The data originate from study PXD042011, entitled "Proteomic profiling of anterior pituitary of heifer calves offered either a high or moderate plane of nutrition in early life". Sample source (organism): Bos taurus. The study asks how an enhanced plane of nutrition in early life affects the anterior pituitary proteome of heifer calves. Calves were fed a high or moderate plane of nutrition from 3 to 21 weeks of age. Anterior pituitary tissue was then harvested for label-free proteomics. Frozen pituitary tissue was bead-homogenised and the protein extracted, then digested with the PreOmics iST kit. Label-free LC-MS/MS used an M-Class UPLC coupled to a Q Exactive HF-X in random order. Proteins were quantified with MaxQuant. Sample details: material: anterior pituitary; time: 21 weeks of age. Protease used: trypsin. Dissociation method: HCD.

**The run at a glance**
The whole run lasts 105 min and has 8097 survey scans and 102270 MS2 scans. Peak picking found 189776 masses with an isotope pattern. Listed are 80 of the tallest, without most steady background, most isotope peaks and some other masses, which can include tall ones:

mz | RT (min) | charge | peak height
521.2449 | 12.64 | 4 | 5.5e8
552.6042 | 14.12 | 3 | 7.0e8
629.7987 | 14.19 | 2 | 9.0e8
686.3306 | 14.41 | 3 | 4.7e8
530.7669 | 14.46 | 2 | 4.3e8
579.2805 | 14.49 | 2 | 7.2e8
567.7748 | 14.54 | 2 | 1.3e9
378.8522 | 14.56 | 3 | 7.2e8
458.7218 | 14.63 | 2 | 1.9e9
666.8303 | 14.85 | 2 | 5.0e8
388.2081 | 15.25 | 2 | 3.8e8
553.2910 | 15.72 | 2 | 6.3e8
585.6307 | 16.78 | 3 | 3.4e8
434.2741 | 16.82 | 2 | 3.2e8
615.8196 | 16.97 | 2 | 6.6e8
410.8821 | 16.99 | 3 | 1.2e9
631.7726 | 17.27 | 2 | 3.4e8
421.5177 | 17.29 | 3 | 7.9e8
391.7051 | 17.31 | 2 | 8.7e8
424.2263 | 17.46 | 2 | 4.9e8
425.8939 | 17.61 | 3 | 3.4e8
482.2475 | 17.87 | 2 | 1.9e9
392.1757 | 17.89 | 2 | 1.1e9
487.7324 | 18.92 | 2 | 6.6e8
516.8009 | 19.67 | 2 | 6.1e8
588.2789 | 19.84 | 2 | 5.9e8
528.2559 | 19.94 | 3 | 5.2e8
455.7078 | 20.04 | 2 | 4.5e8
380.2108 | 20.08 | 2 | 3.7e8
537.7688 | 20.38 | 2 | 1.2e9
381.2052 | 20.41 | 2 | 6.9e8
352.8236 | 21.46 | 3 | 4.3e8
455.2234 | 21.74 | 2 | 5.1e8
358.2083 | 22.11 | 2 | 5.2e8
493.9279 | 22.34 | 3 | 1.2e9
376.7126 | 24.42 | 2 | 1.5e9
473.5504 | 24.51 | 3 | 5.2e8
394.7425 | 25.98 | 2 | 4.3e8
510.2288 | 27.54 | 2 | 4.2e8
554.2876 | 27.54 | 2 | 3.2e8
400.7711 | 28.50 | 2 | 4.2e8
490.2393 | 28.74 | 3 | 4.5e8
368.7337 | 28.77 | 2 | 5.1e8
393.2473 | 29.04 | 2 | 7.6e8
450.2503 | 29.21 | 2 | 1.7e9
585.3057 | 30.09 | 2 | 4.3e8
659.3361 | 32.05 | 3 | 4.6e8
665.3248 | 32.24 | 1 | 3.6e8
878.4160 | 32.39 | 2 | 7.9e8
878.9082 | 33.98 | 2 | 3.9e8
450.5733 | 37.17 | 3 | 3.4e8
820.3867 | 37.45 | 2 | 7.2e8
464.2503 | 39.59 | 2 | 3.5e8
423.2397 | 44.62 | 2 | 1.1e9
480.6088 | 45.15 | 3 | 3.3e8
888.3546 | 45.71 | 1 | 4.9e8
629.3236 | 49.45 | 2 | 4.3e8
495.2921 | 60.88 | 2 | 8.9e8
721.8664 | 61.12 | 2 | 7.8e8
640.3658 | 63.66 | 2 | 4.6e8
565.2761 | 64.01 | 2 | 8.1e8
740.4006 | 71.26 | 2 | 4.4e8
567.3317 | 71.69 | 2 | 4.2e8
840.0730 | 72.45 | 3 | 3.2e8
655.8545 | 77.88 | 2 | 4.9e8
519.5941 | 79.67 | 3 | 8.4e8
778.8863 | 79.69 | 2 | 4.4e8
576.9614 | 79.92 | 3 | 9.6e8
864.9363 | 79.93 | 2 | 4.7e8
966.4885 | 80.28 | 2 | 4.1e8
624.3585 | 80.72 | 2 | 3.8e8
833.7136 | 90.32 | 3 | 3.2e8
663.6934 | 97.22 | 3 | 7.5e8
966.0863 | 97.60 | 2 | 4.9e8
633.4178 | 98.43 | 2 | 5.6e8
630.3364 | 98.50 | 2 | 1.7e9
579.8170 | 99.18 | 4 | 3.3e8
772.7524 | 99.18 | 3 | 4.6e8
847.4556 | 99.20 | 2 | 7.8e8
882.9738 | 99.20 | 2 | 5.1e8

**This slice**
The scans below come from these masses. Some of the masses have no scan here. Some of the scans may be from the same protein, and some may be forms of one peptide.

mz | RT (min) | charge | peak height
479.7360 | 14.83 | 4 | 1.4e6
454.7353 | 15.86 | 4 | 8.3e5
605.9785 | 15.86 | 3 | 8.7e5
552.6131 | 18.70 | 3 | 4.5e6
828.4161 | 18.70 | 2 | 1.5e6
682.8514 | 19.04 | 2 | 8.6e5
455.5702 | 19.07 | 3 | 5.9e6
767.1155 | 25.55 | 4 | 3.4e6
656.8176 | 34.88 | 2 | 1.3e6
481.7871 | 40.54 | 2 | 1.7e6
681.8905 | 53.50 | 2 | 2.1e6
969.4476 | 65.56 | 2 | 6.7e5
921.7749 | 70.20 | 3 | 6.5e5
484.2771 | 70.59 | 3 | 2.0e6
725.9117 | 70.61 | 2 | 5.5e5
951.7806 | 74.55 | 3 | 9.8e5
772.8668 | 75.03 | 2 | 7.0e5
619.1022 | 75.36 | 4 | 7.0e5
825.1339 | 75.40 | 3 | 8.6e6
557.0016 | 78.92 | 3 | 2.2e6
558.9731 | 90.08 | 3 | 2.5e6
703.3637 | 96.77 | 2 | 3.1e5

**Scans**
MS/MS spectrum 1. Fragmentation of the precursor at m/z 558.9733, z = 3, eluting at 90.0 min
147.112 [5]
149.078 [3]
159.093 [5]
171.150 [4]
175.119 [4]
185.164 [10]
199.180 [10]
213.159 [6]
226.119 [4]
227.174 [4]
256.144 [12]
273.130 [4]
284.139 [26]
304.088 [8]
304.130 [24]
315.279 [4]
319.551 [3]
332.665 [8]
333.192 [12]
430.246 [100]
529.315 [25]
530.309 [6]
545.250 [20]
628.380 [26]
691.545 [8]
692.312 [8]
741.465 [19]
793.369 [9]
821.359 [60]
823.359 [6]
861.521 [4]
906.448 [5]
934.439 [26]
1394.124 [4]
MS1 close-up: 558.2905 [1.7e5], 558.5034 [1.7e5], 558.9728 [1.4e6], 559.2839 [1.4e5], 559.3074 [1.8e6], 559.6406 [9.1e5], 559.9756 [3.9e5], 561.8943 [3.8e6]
Putative peptide: LRC(+57.02)DFEILVVPWK
Reliability: 99%
Source protein: Cystatin E/M (CST6, Q5DPW9)
Identified fragments: y1 147.112 | imm W 159.093 | internal-LV-CO 185.164 | internal-IL-CO 199.180 | internal-LV 213.159 | internal-IL 227.174 | internal-PW-CO 256.144 | b4++ 273.130 | internal-PW 284.139 | y2 333.192 | y3 430.246 | y4 529.315 | b4 545.250 | y5 628.380 | b5 692.312 | y6 741.465 | a6 793.369 | b6 821.359 | a7 906.448 | b7 934.439

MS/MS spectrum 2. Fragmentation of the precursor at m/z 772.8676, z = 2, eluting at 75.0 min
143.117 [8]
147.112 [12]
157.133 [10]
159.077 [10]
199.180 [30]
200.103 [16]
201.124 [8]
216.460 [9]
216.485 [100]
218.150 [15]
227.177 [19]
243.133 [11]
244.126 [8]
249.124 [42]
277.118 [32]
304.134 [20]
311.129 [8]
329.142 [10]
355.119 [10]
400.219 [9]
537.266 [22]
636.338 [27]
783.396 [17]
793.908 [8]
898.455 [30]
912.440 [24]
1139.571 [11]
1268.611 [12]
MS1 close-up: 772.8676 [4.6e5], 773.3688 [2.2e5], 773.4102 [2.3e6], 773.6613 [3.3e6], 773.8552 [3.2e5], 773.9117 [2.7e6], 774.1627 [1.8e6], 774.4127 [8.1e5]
Putative peptide: FEENLEFVGFDAK
Reliability: 99%
Source protein: Cullin-4B (CUL4B, A0AAA9T9F6)
Identified fragments: y1 147.112 | y2-NH3 201.124 | y2 218.150 | internal-LE 243.133 | a2 249.124 | b2 277.118 | y5 537.266 | y6 636.338 | y7 783.396 | y8 912.440 | y10 1139.571 | y11 1268.611

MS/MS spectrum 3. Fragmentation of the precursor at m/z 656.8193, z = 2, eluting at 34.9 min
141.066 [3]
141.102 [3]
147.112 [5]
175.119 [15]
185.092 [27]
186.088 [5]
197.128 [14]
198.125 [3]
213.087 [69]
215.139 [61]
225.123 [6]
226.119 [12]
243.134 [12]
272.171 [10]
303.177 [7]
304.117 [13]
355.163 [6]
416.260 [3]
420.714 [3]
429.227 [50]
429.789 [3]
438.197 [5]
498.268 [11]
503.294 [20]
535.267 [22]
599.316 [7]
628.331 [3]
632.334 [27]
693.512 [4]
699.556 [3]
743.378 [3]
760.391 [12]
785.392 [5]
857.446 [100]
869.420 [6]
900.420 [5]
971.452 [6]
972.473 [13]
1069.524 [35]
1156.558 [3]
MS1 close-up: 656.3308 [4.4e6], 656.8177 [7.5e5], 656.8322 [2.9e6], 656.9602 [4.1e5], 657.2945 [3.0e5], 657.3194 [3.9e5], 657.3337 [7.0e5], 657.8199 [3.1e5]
Putative peptide: GVGQADWTPEPR
Reliability: 90%
Source protein: Tankyrase 1 binding protein 1 (TNKS1BP1, A0A3Q1N4H7)
Identified fragments: y1 175.119 | y2 272.171 | y4 498.268 | y5 599.316 | y6 785.392 | y7 900.420 | y8 971.452
Probably mixed in: ELPDPQESIQR (2+, m/z 656.33): b2 243.134 | y2 303.177 | y3 416.260 | y4 503.294 | y5 632.334 | y6 760.391 | y7 857.446 | y8 972.473 | y9 1069.524

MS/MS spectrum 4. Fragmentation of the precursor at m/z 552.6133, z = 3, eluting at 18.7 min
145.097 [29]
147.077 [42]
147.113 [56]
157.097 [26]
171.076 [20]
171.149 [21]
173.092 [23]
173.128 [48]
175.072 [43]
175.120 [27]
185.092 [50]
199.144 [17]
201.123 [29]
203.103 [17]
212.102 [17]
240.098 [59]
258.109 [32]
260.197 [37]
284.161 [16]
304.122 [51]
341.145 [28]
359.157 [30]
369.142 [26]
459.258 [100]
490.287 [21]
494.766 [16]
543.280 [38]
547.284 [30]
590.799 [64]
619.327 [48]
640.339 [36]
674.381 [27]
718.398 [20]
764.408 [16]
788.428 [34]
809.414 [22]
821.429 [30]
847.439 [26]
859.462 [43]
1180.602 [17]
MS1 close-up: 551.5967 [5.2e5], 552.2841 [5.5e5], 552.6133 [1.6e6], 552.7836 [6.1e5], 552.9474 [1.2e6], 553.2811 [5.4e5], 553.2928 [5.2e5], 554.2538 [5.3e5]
Putative peptide: SSTTVSSFANSKPGSAK
Reliability: 99%
Source protein: Cullin-4B (CUL4B, A0AAA9T9F6)
Identified fragments: a2 147.077 | y1 147.113 | y4-NH3++ 173.092 | b2 175.072 | internal-TT-H2O 185.092 | y2-NH3 201.123 | internal-TT 203.103 | b3-H2O 258.109 | b4-H2O 359.157 | y5 459.258 | y10-H2O++ 494.766 | y11++ 547.284 | y12++ 590.799 | y13++ 640.339 | y7 674.381 | y8 788.428 | y9 859.462 | y12 1180.602

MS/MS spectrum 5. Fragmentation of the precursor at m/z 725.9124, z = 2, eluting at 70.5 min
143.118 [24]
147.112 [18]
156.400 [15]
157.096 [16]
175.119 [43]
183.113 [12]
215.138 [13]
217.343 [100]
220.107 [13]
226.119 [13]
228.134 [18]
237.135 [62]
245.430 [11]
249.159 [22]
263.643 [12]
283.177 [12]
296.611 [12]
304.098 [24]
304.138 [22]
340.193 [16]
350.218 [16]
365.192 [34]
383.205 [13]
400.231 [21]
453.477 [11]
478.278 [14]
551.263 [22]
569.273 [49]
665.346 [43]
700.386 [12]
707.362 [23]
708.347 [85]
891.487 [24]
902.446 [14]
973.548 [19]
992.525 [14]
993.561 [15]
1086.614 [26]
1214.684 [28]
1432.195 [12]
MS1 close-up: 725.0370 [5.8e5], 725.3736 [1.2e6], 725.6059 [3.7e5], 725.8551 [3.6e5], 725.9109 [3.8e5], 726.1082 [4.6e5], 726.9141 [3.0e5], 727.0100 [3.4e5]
Putative peptide: VHQLWLSVEALR
Reliability: 90%
Source protein: MICOS complex subunit MIC60 (IMMT, F1MXX0)
Identified fragments: y1 175.119 | b2 237.135 | b3 365.192 | b4 478.278 | y8 973.548 | y9 1086.614 | y10 1214.684

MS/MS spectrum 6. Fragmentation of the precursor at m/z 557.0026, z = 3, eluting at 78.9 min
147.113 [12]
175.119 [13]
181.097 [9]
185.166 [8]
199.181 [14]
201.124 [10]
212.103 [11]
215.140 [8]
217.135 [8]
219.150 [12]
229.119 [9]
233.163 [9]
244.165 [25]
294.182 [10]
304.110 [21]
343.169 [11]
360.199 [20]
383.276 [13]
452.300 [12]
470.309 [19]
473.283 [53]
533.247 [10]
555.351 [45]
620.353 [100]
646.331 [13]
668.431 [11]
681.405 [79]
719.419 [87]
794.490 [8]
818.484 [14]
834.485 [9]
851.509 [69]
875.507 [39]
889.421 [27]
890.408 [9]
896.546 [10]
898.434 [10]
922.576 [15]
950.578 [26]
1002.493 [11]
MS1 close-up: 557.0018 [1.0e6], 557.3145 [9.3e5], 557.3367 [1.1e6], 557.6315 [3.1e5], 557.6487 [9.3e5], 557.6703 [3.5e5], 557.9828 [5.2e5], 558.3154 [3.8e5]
Putative peptide: RLISPNLGVVFLNAR
Reliability: 99%
Source protein: Microtubule-associated protein 1S (MAP1S, A6QQ70)
Identified fragments: y1 175.119 | internal-IS 201.124 | internal-PN 212.103 | y3-NH3 343.169 | y3 360.199 | b3 383.276 | b4-H2O 452.300 | b4 470.309 | y4 473.283 | y5 620.353 | b6 681.405 | y6 719.419 | b7 794.490 | y7 818.484 | b8-NH3 834.485 | b8 851.509 | y8 875.507 | b9 950.578
Probably mixed in: FRDNLQDLLPTLPK (3+, m/z 557.31): y1 147.113 | y2 244.165 | b4 533.247 | y5 555.351 | b5 646.331 | y6 668.431 | b7 889.421 | y8 896.546

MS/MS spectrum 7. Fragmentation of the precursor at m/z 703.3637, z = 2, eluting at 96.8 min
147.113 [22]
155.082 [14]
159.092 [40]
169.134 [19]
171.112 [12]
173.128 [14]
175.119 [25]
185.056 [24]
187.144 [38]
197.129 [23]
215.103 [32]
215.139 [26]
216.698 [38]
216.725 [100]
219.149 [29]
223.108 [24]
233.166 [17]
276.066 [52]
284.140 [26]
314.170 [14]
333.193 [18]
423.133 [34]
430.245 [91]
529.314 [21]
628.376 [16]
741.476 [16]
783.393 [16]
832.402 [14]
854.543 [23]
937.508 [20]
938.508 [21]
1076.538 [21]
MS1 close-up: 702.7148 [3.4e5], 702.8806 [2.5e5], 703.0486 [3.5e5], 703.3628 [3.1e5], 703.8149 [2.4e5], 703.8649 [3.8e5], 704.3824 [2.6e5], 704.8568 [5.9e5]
Against scan 1, the neutral mass is about 269.19 Da lighter. Shared peaks include that scan's y1, y2, y3, y4, y5 and y6. Moved by the same mass: scan 1's b4 to 276.066 (b2 here), b5 to 423.133 (b3 here).
Putative peptide: C(+57.02)DFEILVVPWK
Reliability: 99%
Source protein: Cystatin E/M (CST6, Q5DPW9)
Identified fragments: y1 147.113 | imm W 159.092 | b2 276.066 | y2 333.193 | b3 423.133 | y3 430.245 | y4 529.314 | y5 628.376 | y6 741.476 | y7 854.543

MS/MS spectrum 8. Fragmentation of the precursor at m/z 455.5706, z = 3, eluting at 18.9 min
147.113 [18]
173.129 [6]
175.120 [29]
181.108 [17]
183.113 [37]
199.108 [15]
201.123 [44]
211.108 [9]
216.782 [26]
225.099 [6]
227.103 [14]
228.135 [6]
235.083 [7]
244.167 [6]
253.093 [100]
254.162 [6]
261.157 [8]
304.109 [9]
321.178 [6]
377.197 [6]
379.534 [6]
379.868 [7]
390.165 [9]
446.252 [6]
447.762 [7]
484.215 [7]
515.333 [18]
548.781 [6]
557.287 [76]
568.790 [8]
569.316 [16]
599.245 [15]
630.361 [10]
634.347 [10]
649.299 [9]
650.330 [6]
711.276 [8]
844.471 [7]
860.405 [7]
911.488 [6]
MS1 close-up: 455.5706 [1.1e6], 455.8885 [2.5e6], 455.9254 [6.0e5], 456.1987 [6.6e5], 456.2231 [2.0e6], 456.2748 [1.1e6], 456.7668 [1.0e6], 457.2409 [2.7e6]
Putative peptide: EVPEYLHHVNK
Reliability: 90%
Source protein: Cullin-4B (CUL4B, A0AAA9T9F6)
Identified fragments: y1 147.113 | a2 201.123 | b2-H2O 211.108 | y2 261.157 | y9+++ 379.534 | y9+++ 13C 379.868 | y9++ 568.790 | y5 634.347

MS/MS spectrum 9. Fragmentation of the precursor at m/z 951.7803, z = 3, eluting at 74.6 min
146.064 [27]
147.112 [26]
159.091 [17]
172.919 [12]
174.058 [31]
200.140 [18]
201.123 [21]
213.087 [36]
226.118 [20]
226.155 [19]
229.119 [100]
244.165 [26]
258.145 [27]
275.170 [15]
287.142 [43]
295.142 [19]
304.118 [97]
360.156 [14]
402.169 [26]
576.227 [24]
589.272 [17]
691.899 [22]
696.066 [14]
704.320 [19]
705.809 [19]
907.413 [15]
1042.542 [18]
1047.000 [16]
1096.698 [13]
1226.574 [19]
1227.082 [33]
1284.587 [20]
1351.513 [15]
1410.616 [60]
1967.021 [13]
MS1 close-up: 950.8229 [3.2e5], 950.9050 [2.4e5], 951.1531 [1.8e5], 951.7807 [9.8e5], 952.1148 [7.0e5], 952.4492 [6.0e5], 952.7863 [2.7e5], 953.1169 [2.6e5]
Putative peptide: (+42.01)-MIDPDFTDKPKLPENYTDETWQK
Reliability: 90%
Source protein: a variant or close relative of Cullin-4B (CUL4B, A0AAA9T9F6)
Identified fragments: a1 146.064 | y1 147.112 | imm W 159.091 | b1 174.058 | y2-NH3 258.145 | y2 275.170 | b2 287.142 | internal-PDF 360.156 | b3 402.169 | internal-PDFTD 576.227 | internal-PDFTDK 704.320 | y11++ 705.809 | y7 907.413 | y17++ 1047.000 | y20++ 1226.574 | y20++ 13C 1227.082 | y11 1410.616

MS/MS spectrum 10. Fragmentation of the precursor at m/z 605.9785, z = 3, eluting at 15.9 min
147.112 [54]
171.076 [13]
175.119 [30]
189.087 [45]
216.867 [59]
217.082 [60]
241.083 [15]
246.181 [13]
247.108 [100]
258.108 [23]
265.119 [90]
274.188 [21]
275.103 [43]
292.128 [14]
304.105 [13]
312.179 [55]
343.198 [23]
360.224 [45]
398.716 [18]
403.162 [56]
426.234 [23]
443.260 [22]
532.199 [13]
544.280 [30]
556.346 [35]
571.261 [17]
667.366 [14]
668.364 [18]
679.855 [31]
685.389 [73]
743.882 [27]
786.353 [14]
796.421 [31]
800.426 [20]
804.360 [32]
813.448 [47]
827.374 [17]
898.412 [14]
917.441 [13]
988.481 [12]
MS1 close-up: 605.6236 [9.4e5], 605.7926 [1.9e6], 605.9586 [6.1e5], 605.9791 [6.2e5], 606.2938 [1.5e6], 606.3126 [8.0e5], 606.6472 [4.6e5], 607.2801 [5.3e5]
Putative peptide: SEIQAEQDRKVEEVR
Reliability: 90%
Source protein: MICOS complex subunit MIC60 (IMMT, F1MXX0)
Identified fragments: y1 175.119 | a2 189.087 | b2 217.082 | y2 274.188 | y11++ 679.855 | y12++ 743.882 | y13++ 800.426

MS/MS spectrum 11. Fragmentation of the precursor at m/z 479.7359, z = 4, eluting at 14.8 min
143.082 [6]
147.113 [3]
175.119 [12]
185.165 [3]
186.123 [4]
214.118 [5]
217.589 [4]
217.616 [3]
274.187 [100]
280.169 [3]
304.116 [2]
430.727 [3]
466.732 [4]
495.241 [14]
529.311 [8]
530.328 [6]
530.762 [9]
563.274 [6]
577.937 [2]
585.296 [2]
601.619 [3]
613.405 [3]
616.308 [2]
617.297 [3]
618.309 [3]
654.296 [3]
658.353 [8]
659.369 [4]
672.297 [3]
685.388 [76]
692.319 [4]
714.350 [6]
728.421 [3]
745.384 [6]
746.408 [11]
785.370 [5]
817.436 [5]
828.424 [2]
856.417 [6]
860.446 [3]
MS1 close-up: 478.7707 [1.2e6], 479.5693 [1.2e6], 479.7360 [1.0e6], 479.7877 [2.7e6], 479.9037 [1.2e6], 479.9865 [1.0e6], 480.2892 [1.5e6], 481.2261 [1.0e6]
Putative peptide: LAERDEAAAGGGSGDDRLR
Reliability: 99%
Source protein: Microtubule-associated protein 1S (MAP1S, A6QQ70)
Identified fragments: y1 175.119 | y4++ 280.169 | y9++ 466.732 | y10++ 495.241 | y11++ 530.762 | y17+++ 577.937 | b5 585.296 | y18+++ 601.619 | b6 714.350 | b7 785.370 | a8 828.424 | b8 856.417

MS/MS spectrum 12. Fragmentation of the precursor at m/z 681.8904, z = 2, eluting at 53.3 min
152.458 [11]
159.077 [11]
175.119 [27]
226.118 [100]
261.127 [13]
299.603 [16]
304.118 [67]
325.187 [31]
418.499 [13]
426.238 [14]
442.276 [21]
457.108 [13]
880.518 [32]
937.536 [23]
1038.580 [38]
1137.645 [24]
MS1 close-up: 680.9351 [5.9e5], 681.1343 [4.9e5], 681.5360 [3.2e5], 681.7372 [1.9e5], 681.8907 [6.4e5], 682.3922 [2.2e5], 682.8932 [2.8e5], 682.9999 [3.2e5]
Putative peptide: PQVTGPIEVPVAR
Reliability: 99%
Source protein: Cysteine-rich protein 2 (CRIP2, Q0VFX8)
Identified fragments: internal-TG 159.077 | y1 175.119 | b2 226.118 | b3 325.187 | b4 426.238 | y4 442.276 | y8 880.518 | y9 937.536 | y10 1038.580 | y11 1137.645

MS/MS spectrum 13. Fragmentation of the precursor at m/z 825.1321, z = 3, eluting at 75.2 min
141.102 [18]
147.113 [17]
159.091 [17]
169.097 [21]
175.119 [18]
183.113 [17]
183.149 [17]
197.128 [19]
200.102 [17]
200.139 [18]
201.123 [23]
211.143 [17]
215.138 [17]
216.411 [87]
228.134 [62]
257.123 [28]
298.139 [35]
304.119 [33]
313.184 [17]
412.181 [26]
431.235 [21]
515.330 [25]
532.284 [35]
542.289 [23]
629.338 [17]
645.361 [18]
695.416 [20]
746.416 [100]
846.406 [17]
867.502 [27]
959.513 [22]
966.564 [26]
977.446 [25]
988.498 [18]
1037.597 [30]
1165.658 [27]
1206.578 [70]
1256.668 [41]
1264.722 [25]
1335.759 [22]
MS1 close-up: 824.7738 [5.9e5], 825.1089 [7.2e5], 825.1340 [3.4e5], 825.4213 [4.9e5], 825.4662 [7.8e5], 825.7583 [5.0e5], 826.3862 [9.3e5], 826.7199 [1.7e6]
Putative peptide: ITQQAIVAQNAAVQAVTAHANILK
Reliability: 90%
Source protein: MICOS complex subunit MIC60 (IMMT, F1MXX0)
Identified fragments: y1 147.113 | b2-H2O 197.128 | b2 215.138 | internal-NAA 257.123 | internal-QAI 313.184 | b5 542.289 | y6 695.416 | y8 867.502 | y9 966.564 | y10 1037.597 | y11 1165.658 | y12 1264.722 | y13 1335.759

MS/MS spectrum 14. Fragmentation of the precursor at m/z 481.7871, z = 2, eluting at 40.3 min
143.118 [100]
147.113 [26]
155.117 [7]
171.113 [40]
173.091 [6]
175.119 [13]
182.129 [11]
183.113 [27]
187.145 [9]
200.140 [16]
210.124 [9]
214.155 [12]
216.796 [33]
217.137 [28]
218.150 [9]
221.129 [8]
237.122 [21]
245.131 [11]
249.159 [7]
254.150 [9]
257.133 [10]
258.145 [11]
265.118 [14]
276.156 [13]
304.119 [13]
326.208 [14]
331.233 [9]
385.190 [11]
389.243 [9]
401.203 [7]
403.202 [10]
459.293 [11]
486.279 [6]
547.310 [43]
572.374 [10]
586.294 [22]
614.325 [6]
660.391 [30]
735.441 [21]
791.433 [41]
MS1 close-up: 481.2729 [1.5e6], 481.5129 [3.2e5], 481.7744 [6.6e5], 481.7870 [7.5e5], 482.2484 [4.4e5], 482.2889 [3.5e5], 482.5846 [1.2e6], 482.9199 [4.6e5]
Putative peptide: QVYIQLAK
Reliability: 99%
Source protein: Transcription factor A, mitochondrial (TFAM, Q0II87)
Identified fragments: y1 147.113 | a2 200.140 | b2-H2O 210.124 | y2 218.150 | y3 331.233 | y4 459.293 | y5 572.374 | b5-H2O 614.325 | y6 735.441

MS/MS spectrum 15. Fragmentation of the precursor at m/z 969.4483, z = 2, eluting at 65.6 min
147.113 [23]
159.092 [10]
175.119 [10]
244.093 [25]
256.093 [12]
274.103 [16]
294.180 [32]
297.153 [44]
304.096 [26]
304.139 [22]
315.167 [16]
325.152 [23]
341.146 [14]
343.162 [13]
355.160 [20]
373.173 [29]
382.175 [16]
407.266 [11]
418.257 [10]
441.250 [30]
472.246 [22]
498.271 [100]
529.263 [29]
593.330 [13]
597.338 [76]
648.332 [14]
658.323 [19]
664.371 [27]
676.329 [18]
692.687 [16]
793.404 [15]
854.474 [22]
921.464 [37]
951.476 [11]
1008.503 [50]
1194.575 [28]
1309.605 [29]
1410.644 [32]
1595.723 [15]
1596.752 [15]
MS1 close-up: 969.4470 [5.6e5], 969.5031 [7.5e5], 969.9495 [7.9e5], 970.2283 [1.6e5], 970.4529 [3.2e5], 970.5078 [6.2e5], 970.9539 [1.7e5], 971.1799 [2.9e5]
Putative peptide: EGGVGQTDWSGAEAGEFLK
Reliability: 99%
Source protein: Tankyrase 1 binding protein 1 (TNKS1BP1, A0A3Q1N4H7)
Identified fragments: y1 147.113 | imm W 159.092 | b3 244.093 | a4 315.167 | b4-H2O 325.152 | b4 343.162 | b5-H2O 382.175 | y3 407.266 | y5 593.330 | y6 664.371 | y7 793.404 | y9 921.464 | y10 1008.503 | y11 1194.575 | y12 1309.605 | y13 1410.644 | y15 1595.723

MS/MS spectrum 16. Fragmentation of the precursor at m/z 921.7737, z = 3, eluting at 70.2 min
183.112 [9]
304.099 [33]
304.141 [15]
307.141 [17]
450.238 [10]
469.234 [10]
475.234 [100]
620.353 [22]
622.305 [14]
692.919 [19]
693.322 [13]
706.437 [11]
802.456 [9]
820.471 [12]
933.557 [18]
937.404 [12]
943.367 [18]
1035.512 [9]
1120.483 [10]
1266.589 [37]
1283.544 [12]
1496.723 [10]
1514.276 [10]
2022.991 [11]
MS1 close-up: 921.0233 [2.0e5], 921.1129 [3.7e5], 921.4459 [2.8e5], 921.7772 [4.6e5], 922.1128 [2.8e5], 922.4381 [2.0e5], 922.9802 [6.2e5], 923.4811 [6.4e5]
Putative peptide: HQALGITVLGSN(+0.98)STVSMQDEAFPAC(+57.02)K selected as M+1
Reliability: 85%
Source protein: Microtubule-associated protein 1S (MAP1S, A6QQ70)
Identified fragments: y2 307.141 | y4 475.234 | b6 620.353 | y5 622.305 | b8-H2O 802.456 | b8 820.471 | b9 933.557 | y8 937.404 | b20++ 1035.512 | y11 1283.544

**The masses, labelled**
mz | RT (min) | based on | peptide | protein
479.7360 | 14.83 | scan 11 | LAERDEAAAGGGSGDDRLR | MAP1S
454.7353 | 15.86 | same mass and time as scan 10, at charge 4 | SEIQAEQDRKVEEVR | IMMT
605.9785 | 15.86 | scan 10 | SEIQAEQDRKVEEVR | IMMT
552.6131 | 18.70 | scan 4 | SSTTVSSFANSKPGSAK | CUL4B
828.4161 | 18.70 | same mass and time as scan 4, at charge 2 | SSTTVSSFANSKPGSAK | CUL4B
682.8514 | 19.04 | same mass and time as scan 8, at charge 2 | EVPEYLHHVNK | CUL4B
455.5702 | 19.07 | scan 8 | EVPEYLHHVNK | CUL4B
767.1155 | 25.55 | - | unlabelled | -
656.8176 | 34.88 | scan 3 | GVGQADWTPEPR | TNKS1BP1
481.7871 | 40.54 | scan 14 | QVYIQLAK | TFAM
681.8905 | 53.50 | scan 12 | PQVTGPIEVPVAR | CRIP2
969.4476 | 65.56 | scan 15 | EGGVGQTDWSGAEAGEFLK | TNKS1BP1
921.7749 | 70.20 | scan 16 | HQALGITVLGSN(+0.98)STVSMQDEAFPAC(+57.02)K selected as M+1 | MAP1S
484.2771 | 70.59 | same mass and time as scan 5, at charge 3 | VHQLWLSVEALR | IMMT
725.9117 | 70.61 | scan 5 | VHQLWLSVEALR | IMMT
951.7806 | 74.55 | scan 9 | (+42.01)-MIDPDFTDKPKLPENYTDETWQK | a variant or close relative of CUL4B
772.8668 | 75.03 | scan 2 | FEENLEFVGFDAK | CUL4B
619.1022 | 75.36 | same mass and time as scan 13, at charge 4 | ITQQAIVAQNAAVQAVTAHANILK | IMMT
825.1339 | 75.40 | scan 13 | ITQQAIVAQNAAVQAVTAHANILK | IMMT
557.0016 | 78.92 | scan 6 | RLISPNLGVVFLNAR | MAP1S
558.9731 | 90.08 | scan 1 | LRC(+57.02)DFEILVVPWK | CST6
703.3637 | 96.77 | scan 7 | C(+57.02)DFEILVVPWK | CST6

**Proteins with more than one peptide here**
- Scans 1 and 7: 2 peptides of Cystatin E/M (CST6, Q5DPW9). These scans cover residues 124-136 of its 149 residues.
- Scans 2, 4, 8 and 9: 4 peptides of Cullin-4B (CUL4B, A0AAA9T9F6) or of its close relatives.
- Scans 3 and 15: 2 peptides of Tankyrase 1 binding protein 1 (TNKS1BP1, A0A3Q1N4H7). These scans cover residues 1326-1344 and 1349-1360 of its 1774 residues.
- Scans 5, 10 and 13: 3 peptides of MICOS complex subunit MIC60 (IMMT, F1MXX0). These scans cover residues 223-246, 442-456 and 550-561 of its 749 residues.
- Scans 6, 11 and 16: 3 peptides of Microtubule-associated protein 1S (MAP1S, A6QQ70). These scans cover residues 308-341 and 1038-1063 of its 1066 residues.